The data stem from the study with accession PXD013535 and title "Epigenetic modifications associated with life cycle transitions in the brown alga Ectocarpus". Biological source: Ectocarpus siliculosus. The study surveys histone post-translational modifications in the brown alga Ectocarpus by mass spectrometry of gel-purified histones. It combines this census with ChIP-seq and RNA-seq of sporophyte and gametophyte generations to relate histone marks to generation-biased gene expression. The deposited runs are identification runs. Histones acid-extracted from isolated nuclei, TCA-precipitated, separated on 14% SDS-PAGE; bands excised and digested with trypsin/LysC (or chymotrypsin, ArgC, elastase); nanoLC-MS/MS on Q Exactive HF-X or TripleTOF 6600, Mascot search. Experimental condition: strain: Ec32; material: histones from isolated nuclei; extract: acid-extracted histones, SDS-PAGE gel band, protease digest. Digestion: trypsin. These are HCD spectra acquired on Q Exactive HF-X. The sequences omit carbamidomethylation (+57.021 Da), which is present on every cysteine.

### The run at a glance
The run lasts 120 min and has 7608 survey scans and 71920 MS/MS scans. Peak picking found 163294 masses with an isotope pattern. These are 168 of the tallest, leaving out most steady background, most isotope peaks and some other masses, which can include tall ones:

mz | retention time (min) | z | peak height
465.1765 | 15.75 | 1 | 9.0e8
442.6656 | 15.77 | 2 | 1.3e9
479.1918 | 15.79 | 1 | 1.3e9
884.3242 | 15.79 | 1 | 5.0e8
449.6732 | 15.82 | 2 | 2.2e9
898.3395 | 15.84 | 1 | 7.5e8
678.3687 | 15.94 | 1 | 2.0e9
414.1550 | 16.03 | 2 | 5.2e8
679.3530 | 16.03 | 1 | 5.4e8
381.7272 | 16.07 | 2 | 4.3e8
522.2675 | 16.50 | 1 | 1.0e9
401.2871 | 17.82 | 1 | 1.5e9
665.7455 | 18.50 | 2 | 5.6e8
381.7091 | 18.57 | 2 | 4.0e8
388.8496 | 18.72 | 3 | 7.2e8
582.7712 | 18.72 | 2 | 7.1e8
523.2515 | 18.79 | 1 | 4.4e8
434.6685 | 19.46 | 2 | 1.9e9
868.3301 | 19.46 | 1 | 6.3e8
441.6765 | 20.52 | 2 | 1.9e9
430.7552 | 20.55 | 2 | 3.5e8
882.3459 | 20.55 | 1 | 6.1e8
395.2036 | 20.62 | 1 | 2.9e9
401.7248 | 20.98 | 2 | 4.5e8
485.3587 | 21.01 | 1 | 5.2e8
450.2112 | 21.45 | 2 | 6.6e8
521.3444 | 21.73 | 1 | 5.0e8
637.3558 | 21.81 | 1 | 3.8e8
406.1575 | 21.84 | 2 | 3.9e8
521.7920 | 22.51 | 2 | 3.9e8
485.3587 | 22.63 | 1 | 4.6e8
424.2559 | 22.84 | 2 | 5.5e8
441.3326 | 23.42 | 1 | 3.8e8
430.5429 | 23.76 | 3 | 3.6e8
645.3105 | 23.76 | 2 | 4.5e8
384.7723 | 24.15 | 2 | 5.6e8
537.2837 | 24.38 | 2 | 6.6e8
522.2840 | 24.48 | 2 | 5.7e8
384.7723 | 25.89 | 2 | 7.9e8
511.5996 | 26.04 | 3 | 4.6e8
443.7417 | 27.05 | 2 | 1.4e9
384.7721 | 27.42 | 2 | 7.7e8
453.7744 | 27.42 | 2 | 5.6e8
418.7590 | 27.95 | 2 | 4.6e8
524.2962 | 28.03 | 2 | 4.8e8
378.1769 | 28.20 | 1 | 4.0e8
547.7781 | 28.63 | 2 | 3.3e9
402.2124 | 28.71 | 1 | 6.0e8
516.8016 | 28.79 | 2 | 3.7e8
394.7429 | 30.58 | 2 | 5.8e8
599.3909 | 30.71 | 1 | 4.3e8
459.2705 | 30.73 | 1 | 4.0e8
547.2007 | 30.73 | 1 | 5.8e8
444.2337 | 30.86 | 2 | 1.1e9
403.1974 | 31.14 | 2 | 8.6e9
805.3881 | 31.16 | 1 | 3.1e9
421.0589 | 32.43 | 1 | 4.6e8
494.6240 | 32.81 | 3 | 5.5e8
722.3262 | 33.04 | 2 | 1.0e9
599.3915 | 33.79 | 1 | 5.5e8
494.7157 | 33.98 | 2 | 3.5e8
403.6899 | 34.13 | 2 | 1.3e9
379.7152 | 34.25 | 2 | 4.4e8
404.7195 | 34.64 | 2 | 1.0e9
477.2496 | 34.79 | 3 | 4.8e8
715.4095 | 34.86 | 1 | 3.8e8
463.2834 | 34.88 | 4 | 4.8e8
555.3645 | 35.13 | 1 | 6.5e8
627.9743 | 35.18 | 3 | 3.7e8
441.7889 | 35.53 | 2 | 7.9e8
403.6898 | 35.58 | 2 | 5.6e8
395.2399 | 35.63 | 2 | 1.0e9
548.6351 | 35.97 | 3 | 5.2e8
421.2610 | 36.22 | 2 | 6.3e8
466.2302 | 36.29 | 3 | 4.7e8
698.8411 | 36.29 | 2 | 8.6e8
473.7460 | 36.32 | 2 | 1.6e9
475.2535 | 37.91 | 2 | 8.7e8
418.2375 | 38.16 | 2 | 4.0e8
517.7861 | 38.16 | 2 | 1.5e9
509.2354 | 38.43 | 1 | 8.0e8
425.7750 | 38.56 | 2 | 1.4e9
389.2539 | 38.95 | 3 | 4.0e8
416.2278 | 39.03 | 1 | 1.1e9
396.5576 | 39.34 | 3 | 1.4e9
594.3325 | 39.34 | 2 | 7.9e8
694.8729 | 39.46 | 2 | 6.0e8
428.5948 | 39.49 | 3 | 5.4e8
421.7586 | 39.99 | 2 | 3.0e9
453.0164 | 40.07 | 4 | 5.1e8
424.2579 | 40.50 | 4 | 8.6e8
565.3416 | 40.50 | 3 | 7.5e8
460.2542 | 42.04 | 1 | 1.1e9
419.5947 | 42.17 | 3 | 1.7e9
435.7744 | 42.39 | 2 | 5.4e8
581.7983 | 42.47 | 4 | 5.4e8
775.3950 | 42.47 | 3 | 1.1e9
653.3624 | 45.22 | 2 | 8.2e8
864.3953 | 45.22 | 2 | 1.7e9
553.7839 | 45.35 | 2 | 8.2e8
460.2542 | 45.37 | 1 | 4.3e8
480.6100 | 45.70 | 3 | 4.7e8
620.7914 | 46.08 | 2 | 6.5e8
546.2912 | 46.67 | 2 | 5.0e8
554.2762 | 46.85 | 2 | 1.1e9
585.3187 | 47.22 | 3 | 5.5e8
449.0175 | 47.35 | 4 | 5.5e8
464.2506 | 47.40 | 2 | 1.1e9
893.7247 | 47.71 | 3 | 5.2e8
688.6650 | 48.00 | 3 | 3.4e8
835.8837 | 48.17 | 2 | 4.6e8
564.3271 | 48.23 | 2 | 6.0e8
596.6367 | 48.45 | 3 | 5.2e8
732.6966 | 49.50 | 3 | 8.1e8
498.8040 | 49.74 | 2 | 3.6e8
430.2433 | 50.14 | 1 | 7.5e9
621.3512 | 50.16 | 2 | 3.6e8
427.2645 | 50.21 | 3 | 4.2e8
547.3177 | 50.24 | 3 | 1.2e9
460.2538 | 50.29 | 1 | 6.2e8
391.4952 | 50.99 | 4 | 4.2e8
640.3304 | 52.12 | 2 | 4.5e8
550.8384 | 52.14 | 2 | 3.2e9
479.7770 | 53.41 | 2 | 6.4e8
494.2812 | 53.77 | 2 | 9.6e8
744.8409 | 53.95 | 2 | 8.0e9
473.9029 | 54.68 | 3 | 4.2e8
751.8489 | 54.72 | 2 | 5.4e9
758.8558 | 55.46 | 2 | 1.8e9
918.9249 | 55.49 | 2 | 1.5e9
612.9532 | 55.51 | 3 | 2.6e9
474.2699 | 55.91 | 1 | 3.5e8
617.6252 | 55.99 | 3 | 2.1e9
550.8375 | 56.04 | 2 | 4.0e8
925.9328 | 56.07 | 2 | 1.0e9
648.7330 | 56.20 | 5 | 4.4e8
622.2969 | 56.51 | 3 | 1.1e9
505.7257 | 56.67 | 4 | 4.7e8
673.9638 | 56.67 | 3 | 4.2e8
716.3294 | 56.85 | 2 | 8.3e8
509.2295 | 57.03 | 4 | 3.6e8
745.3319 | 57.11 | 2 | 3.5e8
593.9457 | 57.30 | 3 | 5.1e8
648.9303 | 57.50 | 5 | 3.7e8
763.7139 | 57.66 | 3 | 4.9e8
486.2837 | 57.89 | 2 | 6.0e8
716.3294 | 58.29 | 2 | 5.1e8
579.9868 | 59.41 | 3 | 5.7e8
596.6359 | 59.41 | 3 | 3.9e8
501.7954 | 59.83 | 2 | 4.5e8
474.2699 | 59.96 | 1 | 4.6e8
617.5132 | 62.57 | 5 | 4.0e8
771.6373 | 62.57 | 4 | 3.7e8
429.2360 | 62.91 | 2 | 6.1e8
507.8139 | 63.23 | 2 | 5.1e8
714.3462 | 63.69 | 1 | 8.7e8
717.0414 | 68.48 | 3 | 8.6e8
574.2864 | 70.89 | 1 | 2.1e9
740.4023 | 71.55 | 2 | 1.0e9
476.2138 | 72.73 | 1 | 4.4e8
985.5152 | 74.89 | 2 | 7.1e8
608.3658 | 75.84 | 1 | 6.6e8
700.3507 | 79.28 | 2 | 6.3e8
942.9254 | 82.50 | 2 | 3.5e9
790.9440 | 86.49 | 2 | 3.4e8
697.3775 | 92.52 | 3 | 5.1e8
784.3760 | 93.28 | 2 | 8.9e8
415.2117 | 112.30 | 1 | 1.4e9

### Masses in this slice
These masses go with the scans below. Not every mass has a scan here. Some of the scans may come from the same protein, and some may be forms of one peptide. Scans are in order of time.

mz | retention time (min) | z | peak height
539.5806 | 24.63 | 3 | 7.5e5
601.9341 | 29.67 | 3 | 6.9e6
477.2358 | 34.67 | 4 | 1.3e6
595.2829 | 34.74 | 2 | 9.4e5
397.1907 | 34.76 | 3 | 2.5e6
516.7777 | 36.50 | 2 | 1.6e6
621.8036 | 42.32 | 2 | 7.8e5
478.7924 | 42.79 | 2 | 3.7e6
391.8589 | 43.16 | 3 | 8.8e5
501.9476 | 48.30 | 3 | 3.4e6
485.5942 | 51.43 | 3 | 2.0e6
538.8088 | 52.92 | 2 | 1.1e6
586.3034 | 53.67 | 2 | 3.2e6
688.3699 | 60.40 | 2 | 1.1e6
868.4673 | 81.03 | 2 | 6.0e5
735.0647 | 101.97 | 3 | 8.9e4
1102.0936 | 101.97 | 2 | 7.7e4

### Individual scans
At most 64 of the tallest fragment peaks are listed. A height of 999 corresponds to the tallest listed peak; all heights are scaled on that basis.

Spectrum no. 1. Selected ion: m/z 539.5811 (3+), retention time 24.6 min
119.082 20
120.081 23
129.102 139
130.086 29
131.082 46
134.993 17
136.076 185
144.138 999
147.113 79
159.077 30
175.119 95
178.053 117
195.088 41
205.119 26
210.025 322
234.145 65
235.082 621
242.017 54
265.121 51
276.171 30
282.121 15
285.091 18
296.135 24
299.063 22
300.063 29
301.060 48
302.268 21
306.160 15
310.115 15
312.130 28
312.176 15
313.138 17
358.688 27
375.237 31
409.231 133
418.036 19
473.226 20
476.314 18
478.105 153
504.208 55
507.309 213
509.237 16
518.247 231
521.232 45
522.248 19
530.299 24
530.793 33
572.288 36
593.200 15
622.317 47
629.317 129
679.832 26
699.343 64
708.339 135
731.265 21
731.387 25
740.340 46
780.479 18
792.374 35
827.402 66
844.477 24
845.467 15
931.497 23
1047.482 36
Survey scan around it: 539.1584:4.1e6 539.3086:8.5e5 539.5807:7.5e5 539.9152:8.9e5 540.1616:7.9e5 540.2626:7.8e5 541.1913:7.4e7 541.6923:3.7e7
First choice: HGDM[Oxidation]GQGERDVIMR, 50%
Fragment annotation: 175.12 y1+, 306.16 y2+, 740.34 y13++, 195.09 b2+, 310.12 b3+, 572.29 y10-NH3++, 708.34 y13-CH4SO++, 282.12 a3+, 518.25 precursor-CH4SO+++

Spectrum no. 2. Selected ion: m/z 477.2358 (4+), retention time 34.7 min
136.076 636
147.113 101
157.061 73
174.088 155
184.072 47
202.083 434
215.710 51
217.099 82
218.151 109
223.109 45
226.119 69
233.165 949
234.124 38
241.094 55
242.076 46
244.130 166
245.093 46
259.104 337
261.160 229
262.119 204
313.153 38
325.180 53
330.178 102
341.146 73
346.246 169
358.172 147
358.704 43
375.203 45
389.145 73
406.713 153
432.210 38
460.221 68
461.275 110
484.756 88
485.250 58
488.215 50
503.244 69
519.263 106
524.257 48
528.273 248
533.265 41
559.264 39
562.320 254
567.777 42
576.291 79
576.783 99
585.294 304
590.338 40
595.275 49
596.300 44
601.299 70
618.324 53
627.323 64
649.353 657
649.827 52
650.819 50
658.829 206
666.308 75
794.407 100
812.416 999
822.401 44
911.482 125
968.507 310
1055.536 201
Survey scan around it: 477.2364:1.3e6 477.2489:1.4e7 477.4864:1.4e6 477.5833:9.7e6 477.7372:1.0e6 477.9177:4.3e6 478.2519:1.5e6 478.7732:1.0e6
First choice: NKRPDTFSGEFSDHIR, 60%
Fragment annotation: 627.32 y5+, 524.26 y9++, 226.12 b2-NH3+
Probably mixed in: LFNSGVYSTDKAK, charge 3, m/z 477.25; its peaks: 147.11 y1+, 218.15 y2+, 261.16 b2+, 346.25 y3+, 375.20 b3+, 461.28 y4+, 562.32 y5+, 618.32 b6+, 649.35 y6+, 812.42 y7+, 911.48 y8+, 968.51 y9+, 1055.54 y10+

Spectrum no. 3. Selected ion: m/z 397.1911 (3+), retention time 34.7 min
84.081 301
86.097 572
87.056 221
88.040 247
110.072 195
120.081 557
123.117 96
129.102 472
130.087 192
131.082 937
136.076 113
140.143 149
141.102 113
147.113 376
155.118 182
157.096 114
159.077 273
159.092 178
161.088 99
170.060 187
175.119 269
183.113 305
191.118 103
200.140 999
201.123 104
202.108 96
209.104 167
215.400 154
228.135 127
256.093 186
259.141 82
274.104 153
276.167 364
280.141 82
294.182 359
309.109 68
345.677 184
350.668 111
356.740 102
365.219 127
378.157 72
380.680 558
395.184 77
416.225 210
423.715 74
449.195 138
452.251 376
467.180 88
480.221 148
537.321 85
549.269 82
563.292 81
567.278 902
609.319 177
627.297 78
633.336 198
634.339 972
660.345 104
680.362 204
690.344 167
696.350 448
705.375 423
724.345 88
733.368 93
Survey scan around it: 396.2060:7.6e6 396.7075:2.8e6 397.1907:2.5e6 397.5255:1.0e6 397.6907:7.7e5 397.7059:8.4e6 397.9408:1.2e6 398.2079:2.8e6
First choice: WAHAPFGM[Oxidation]TR, 90%
Fragment annotation: 175.12 y1+, 276.17 y2+, 480.22 y4+, 627.30 y5+, 724.35 y6+, 395.18 b3+, 259.14 y2-NH3+, 416.23 y4-CH4SO+, 563.29 y5-CH4SO+, 660.35 y6-CH4SO+, 110.07 immonium H, 120.08 immonium F, 159.09 immonium W

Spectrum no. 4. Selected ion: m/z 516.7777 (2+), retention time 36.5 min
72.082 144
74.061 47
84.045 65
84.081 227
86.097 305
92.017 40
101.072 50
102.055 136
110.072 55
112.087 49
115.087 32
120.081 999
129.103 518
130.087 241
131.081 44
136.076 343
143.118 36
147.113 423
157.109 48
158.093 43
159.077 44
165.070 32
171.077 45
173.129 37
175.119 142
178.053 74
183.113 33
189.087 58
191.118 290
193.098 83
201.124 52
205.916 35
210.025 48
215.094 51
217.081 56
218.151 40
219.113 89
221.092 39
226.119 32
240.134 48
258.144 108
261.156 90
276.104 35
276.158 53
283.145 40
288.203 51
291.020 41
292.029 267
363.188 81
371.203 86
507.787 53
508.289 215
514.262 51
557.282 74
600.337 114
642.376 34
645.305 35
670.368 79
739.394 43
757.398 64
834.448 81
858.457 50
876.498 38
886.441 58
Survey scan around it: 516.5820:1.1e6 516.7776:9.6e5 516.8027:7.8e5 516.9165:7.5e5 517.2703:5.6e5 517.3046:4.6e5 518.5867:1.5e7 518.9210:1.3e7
First choice: RVDWLSEK, 98%
Fragment annotation: 147.11 y1+, 276.16 y2+, 363.19 y3+, 371.20 b3+, 557.28 b4+, 670.37 b5+, 757.40 b6+, 886.44 b7+, 129.10 y1-H2O+, 130.09 y1-NH3+, 258.14 y2-H2O+, 739.39 b6-H2O+, 642.38 a5+, 72.08 immonium V, 84.05 immonium E-H2O, 84.08 immonium K-NH3, 86.10 immonium L/I, 102.06 immonium E, 112.09 immonium R-NH3

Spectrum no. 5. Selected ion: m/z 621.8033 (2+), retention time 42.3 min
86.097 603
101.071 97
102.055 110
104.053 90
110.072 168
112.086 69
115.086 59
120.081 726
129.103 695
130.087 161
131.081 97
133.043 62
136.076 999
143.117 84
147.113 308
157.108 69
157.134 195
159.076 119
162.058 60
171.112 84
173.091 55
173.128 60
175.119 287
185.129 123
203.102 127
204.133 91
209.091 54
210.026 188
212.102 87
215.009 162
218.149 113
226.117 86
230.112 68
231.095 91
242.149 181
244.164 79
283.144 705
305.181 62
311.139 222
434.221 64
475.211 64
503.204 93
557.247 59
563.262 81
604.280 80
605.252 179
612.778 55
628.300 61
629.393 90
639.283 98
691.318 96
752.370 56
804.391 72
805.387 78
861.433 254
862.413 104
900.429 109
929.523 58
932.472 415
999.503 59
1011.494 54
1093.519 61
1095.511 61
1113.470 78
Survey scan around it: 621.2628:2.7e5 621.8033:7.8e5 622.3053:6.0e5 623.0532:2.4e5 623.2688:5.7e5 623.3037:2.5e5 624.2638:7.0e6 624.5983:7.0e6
First choice: FYAGLQEESAK, 99%
Fragment annotation: 147.11 y1+, 218.15 y2+, 305.18 y3+, 434.22 y4+, 563.26 y5+, 691.32 y6+, 804.39 y7+, 861.43 y8+, 932.47 y9+, 1095.51 y10+, 311.14 b2+, 129.10 y1-H2O+, 130.09 y1-NH3+, 283.14 a2+, 131.08 int. SA-CO, 143.12 int. GL-CO, 159.08 int. SA, 171.11 int. GL, 242.15 int. LQ, 86.10 immonium L/I, 101.07 immonium Q, 102.06 immonium E, 120.08 immonium F, 136.08 immonium Y

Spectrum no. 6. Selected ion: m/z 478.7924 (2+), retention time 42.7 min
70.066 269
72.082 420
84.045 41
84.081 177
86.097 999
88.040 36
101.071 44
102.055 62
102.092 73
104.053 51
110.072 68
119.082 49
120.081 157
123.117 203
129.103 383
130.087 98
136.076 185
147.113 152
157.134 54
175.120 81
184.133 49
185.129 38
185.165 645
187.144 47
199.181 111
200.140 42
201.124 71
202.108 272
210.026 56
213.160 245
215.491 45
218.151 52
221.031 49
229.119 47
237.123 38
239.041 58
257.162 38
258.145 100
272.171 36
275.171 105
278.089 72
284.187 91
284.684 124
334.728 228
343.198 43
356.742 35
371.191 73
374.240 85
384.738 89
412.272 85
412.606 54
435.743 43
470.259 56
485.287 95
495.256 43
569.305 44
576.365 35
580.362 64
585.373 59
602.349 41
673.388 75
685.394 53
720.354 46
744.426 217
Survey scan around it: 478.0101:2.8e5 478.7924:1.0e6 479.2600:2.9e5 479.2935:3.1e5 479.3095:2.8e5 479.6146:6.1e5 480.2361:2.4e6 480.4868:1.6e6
First choice: VLAADIVQK, 99%
Fragment annotation: 147.11 y1+, 275.17 y2+, 374.24 y3+, 602.35 y5+, 673.39 y6+, 744.43 y7+, 213.16 b2+, 470.26 b5+, 129.10 y1-H2O+, 130.09 y1-NH3+, 257.16 y2-H2O+, 258.15 y2-NH3+, 185.17 a2+, 157.13 int. LA-CO, 185.13 int. LA, 201.12 int. DI-CO, 229.12 int. DI, 371.19 int. LAAD, 72.08 immonium V, 84.05 immonium Q-NH3, 84.08 immonium K-NH3, 86.10 immonium L/I, 88.04 immonium D, 101.07 immonium Q

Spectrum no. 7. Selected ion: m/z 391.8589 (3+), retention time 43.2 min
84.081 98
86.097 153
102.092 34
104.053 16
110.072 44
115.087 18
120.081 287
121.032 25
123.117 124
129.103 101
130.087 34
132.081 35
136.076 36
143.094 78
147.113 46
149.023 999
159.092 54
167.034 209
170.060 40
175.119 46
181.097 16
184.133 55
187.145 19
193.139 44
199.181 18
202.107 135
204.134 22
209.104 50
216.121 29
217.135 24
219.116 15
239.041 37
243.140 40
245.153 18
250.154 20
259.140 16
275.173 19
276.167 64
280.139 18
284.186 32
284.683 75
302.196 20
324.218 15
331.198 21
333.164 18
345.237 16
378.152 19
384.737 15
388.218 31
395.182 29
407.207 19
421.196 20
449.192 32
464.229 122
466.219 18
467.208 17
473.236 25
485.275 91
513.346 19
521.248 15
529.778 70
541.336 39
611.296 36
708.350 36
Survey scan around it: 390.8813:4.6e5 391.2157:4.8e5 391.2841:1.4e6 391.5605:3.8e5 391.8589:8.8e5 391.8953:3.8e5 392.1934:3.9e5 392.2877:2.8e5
Compared with scan 3, this peptide measures about 16.00 Da lighter. Shared peaks include scan 3's b3+, y1+ and y2+. Moved by the same mass: that scan's y4+ to 464.23, y5+ to 611.30, y6+ to 708.35.
First choice: WAHAPFGMTR, 99%
Fragment annotation: 175.12 y1+, 276.17 y2+, 407.21 y3+, 464.23 y4+, 611.30 y5+, 708.35 y6+, 395.18 b3+, 466.22 b4+, 259.14 y2-NH3+, 104.05 immonium M, 110.07 immonium H, 120.08 immonium F, 159.09 immonium W

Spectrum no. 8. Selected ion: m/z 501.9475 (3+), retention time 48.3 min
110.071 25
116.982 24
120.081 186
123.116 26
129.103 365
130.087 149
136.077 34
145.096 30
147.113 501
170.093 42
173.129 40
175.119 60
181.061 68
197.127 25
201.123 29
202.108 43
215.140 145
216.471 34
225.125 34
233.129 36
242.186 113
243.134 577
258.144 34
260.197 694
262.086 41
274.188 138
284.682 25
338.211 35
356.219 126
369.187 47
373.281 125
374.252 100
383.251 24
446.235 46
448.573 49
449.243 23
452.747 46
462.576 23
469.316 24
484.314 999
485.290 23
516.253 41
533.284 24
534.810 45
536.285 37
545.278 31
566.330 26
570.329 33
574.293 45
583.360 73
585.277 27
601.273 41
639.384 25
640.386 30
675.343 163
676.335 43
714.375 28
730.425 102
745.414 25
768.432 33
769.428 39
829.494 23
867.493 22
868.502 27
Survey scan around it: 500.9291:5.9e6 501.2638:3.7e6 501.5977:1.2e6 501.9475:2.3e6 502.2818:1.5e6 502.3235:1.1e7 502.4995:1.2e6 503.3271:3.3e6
First choice: KGVAINFVTQGDVR, 90%
Fragment annotation: 175.12 y1+, 274.19 y2+, 446.24 y4+, 574.29 y5+, 675.34 y6+, 469.32 b5+, 583.36 b6+, 730.43 b7+, 829.49 b8+, 566.33 b6-NH3+, 120.08 immonium F

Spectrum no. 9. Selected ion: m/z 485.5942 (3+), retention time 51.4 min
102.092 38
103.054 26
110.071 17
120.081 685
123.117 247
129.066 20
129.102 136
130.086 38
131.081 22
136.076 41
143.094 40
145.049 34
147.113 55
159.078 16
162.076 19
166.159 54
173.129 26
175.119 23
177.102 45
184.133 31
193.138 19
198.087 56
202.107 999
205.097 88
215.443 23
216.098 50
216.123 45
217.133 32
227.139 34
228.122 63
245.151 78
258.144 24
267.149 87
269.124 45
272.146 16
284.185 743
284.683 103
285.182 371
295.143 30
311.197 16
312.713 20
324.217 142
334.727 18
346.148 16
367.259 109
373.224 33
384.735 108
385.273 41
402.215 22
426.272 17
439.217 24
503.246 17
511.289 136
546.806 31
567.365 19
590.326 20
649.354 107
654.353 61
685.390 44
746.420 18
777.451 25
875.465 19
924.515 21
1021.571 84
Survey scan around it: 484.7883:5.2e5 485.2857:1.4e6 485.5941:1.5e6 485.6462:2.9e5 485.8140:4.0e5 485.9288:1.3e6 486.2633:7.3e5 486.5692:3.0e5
First choice: FGASAPFKPLYEK, 99%
Fragment annotation: 147.11 y1+, 439.22 y3+, 649.35 y5+, 777.45 y6+, 924.52 y7+, 1021.57 y8+, 511.29 y8++, 546.81 y9++, 590.33 y10++, 654.35 y12++, 205.10 b2+, 129.10 y1-H2O+, 130.09 y1-NH3+, 258.14 y2-H2O+, 177.10 a2+, 198.09 int. GAS-H2O, 216.10 int. GAS, 373.22 int. PFK, 746.42 int. PFKPLY, 120.08 immonium F, 136.08 immonium Y

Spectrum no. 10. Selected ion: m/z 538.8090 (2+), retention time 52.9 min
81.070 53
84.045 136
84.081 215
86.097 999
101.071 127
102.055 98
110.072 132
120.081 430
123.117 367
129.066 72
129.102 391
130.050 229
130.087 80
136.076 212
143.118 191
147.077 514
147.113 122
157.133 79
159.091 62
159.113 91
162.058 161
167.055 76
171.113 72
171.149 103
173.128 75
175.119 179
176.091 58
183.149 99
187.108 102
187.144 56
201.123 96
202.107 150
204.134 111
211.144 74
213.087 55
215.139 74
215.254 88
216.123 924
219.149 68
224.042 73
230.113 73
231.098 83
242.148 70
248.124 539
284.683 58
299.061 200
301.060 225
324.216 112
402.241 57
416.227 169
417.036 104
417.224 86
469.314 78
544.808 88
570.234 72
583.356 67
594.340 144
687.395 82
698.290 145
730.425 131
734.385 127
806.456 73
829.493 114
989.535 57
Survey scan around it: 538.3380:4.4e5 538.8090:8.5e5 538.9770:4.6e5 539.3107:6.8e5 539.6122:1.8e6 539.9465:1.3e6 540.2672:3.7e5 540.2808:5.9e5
Relative to scan 8, this peptide measures about 427.22 Da lighter. Recurring here: scan 8's b5+, b6+, b7+ and b8+. Moved by the same mass: that scan's y5+ to 147.08 (y1+ here), y6+ to 248.12 (y2+ here).
First choice: KGVAINFVTQ, 99%
Fragment annotation: 147.08 y1+, 248.12 y2+, 469.31 b5+, 583.36 b6+, 730.43 b7+, 829.49 b8+, 129.07 y1-H2O+, 130.05 y1-NH3+, 230.11 y2-H2O+, 231.10 y2-NH3+, 84.05 immonium Q-NH3, 84.08 immonium K-NH3, 86.10 immonium L/I, 101.07 immonium Q, 120.08 immonium F

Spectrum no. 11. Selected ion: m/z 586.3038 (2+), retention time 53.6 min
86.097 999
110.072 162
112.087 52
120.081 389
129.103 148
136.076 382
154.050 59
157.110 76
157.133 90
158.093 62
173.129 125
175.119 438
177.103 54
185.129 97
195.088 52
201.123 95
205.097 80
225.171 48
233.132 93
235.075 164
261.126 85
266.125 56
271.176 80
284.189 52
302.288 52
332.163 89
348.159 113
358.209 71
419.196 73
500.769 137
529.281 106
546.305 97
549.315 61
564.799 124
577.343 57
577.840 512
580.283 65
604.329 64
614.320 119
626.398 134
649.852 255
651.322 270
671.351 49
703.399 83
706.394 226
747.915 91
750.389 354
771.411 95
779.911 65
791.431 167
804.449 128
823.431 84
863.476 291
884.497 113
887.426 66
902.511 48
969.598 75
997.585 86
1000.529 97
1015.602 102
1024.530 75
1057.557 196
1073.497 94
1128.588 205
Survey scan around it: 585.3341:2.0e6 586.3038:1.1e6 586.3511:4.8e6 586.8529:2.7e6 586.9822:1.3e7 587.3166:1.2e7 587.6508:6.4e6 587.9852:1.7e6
First choice: FGYTVENLTK, 99%
Fragment annotation: 604.33 y5+, 703.40 y6+, 804.45 y7+, 1024.53 y9+, 205.10 b2+, 129.10 y1-H2O+, 177.10 a2+, 86.10 immonium L/I, 120.08 immonium F, 136.08 immonium Y

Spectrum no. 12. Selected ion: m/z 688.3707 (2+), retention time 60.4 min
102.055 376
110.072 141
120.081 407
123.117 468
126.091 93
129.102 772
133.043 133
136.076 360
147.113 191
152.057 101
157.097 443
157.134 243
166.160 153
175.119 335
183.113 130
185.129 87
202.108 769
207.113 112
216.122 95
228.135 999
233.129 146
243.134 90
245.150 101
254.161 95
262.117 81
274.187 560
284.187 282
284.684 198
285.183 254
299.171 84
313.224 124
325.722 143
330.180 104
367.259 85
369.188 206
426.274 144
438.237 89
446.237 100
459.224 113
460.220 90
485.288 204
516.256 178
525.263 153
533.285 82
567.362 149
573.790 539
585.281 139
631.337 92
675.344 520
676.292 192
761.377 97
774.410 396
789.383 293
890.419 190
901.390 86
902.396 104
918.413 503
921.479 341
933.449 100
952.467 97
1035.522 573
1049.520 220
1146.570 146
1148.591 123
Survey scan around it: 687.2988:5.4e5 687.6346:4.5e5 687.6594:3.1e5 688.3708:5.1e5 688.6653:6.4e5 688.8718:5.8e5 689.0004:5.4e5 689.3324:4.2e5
Against scan 8, this peptide measures about 128.09 Da lighter. The peaks in common include that scan's y1+, y2+, y4+ and y6+.
First choice: GVAINFVTQGDVR, 99%
Fragment annotation: 175.12 y1+, 274.19 y2+, 446.24 y4+, 675.34 y6+, 774.41 y7+, 921.48 y8+, 1035.52 y9+, 157.10 b2+, 228.14 b3+, 438.24 b5-NH3+, 129.10 a2+, 299.17 int. AIN, 120.08 immonium F

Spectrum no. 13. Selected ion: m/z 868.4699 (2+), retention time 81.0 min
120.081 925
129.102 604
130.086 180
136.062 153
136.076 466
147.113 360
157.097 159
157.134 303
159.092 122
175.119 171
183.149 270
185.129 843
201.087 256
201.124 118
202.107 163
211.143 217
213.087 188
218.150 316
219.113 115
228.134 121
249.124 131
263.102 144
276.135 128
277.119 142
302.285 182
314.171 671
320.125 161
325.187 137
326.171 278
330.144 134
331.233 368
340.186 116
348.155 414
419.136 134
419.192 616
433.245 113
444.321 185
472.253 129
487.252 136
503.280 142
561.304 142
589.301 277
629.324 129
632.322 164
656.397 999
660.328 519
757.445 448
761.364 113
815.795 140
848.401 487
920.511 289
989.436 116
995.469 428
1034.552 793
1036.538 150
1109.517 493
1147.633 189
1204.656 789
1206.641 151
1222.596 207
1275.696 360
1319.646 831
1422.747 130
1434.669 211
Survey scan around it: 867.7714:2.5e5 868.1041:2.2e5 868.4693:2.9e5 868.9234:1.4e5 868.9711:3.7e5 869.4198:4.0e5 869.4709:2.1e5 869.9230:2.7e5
First choice: IAEFAGINYTPDILAK, 99%
Fragment annotation: 147.11 y1+, 218.15 y2+, 331.23 y3+, 444.32 y4+, 656.40 y6+, 757.45 y7+, 920.51 y8+, 1034.55 y9+, 1147.63 y10+, 1204.66 y11+, 1275.70 y12+, 185.13 b2+, 314.17 b3+, 589.30 b6+, 129.10 y1-H2O+, 130.09 y1-NH3+, 201.12 y2-NH3+, 157.13 a2+, 561.30 a6+, 201.09 int. AE, 213.09 int. PD, 219.11 int. FA, 228.13 int. IN, 249.12 int. EF-CO, 276.14 int. FAG, 277.12 int. EF, 326.17 int. PDI, 330.14 int. AEF-H2O, 348.16 int. AEF, 419.19 int. AEFA, 120.08 immonium F, 136.08 immonium Y

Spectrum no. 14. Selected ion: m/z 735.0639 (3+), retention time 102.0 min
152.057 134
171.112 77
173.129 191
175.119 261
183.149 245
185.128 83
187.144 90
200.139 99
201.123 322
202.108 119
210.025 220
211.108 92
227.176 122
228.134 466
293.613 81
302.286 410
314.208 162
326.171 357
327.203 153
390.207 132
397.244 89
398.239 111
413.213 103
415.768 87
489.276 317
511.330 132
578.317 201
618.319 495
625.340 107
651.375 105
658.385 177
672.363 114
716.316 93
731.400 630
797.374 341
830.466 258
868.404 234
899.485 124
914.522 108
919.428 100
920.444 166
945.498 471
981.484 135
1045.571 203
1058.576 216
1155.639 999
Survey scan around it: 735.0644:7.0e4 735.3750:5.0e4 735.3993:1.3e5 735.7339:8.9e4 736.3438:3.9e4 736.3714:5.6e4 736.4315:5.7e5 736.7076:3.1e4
First choice: VQVALFSATMPLDVLEVTNR, 99%
Fragment annotation: 175.12 y1+, 390.21 y3+, 489.28 y4+, 618.32 y5+, 731.40 y6+, 830.47 y7+, 945.50 y8+, 1058.58 y9+, 1155.64 y10+, 578.32 y10++, 228.13 b2+, 327.20 b3+, 398.24 b4+, 511.33 b5+, 658.39 b6+, 211.11 b2-NH3+, 899.49 b9-H2O+, 200.14 a2+, 171.11 int. VA, 173.13 int. VT-CO, 185.13 int. AL, 201.12 int. VT, 326.17 int. PLD

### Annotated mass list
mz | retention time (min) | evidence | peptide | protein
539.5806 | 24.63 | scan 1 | HGDM[Oxidation]GQGERDVIMR (uncertain) | EIF4A, if the peptide is right
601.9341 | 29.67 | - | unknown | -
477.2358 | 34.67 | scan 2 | NKRPDTFSGEFSDHIR (uncertain) | Aryl sulfotransferase, C-terminal Aryl sulfotransferase, N-terminal (D8LJX5), if the peptide is right
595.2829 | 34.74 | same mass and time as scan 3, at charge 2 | WAHAPFGM[Oxidation]TR | transketolase (D8LHQ1)
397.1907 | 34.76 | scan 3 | WAHAPFGM[Oxidation]TR | transketolase (D8LHQ1)
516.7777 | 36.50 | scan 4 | RVDWLSEK | EIF4A
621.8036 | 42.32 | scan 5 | FYAGLQEESAK | transketolase (D8LHQ1)
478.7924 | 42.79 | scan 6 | VLAADIVQK | transketolase (D8LHQ1)
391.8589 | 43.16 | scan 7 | WAHAPFGMTR | transketolase (D8LHQ1)
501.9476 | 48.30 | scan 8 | KGVAINFVTQGDVR | EIF4A
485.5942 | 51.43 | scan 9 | FGASAPFKPLYEK | transketolase (D8LHQ1)
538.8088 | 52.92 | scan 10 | KGVAINFVTQ | EIF4A
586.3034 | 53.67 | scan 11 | FGYTVENLTK | transketolase (D8LHQ1)
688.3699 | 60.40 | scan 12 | GVAINFVTQGDVR | EIF4A
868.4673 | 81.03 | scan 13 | IAEFAGINYTPDILAK | Aryl sulfotransferase, C-terminal Aryl sulfotransferase, N-terminal (D8LJX5)
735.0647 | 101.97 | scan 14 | VQVALFSATMPLDVLEVTNR | EIF4A
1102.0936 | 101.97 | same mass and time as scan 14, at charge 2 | VQVALFSATMPLDVLEVTNR | EIF4A

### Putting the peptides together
- Scans 3, 5, 6, 7, 9 and 11: 5 peptides of transketolase (Esi_0198_0021, D8LHQ1). These scans cover residues 20-28, 300-310 and 625-657 of its 690 residues.
- Scans 4, 8, 10, 12 and 14: 5 peptides of RNA helicase (EIF4A, D7FQL1). These scans cover residues 205-224, 282-289 and 367-380 of its 404 residues. Scan 1 may belong here too.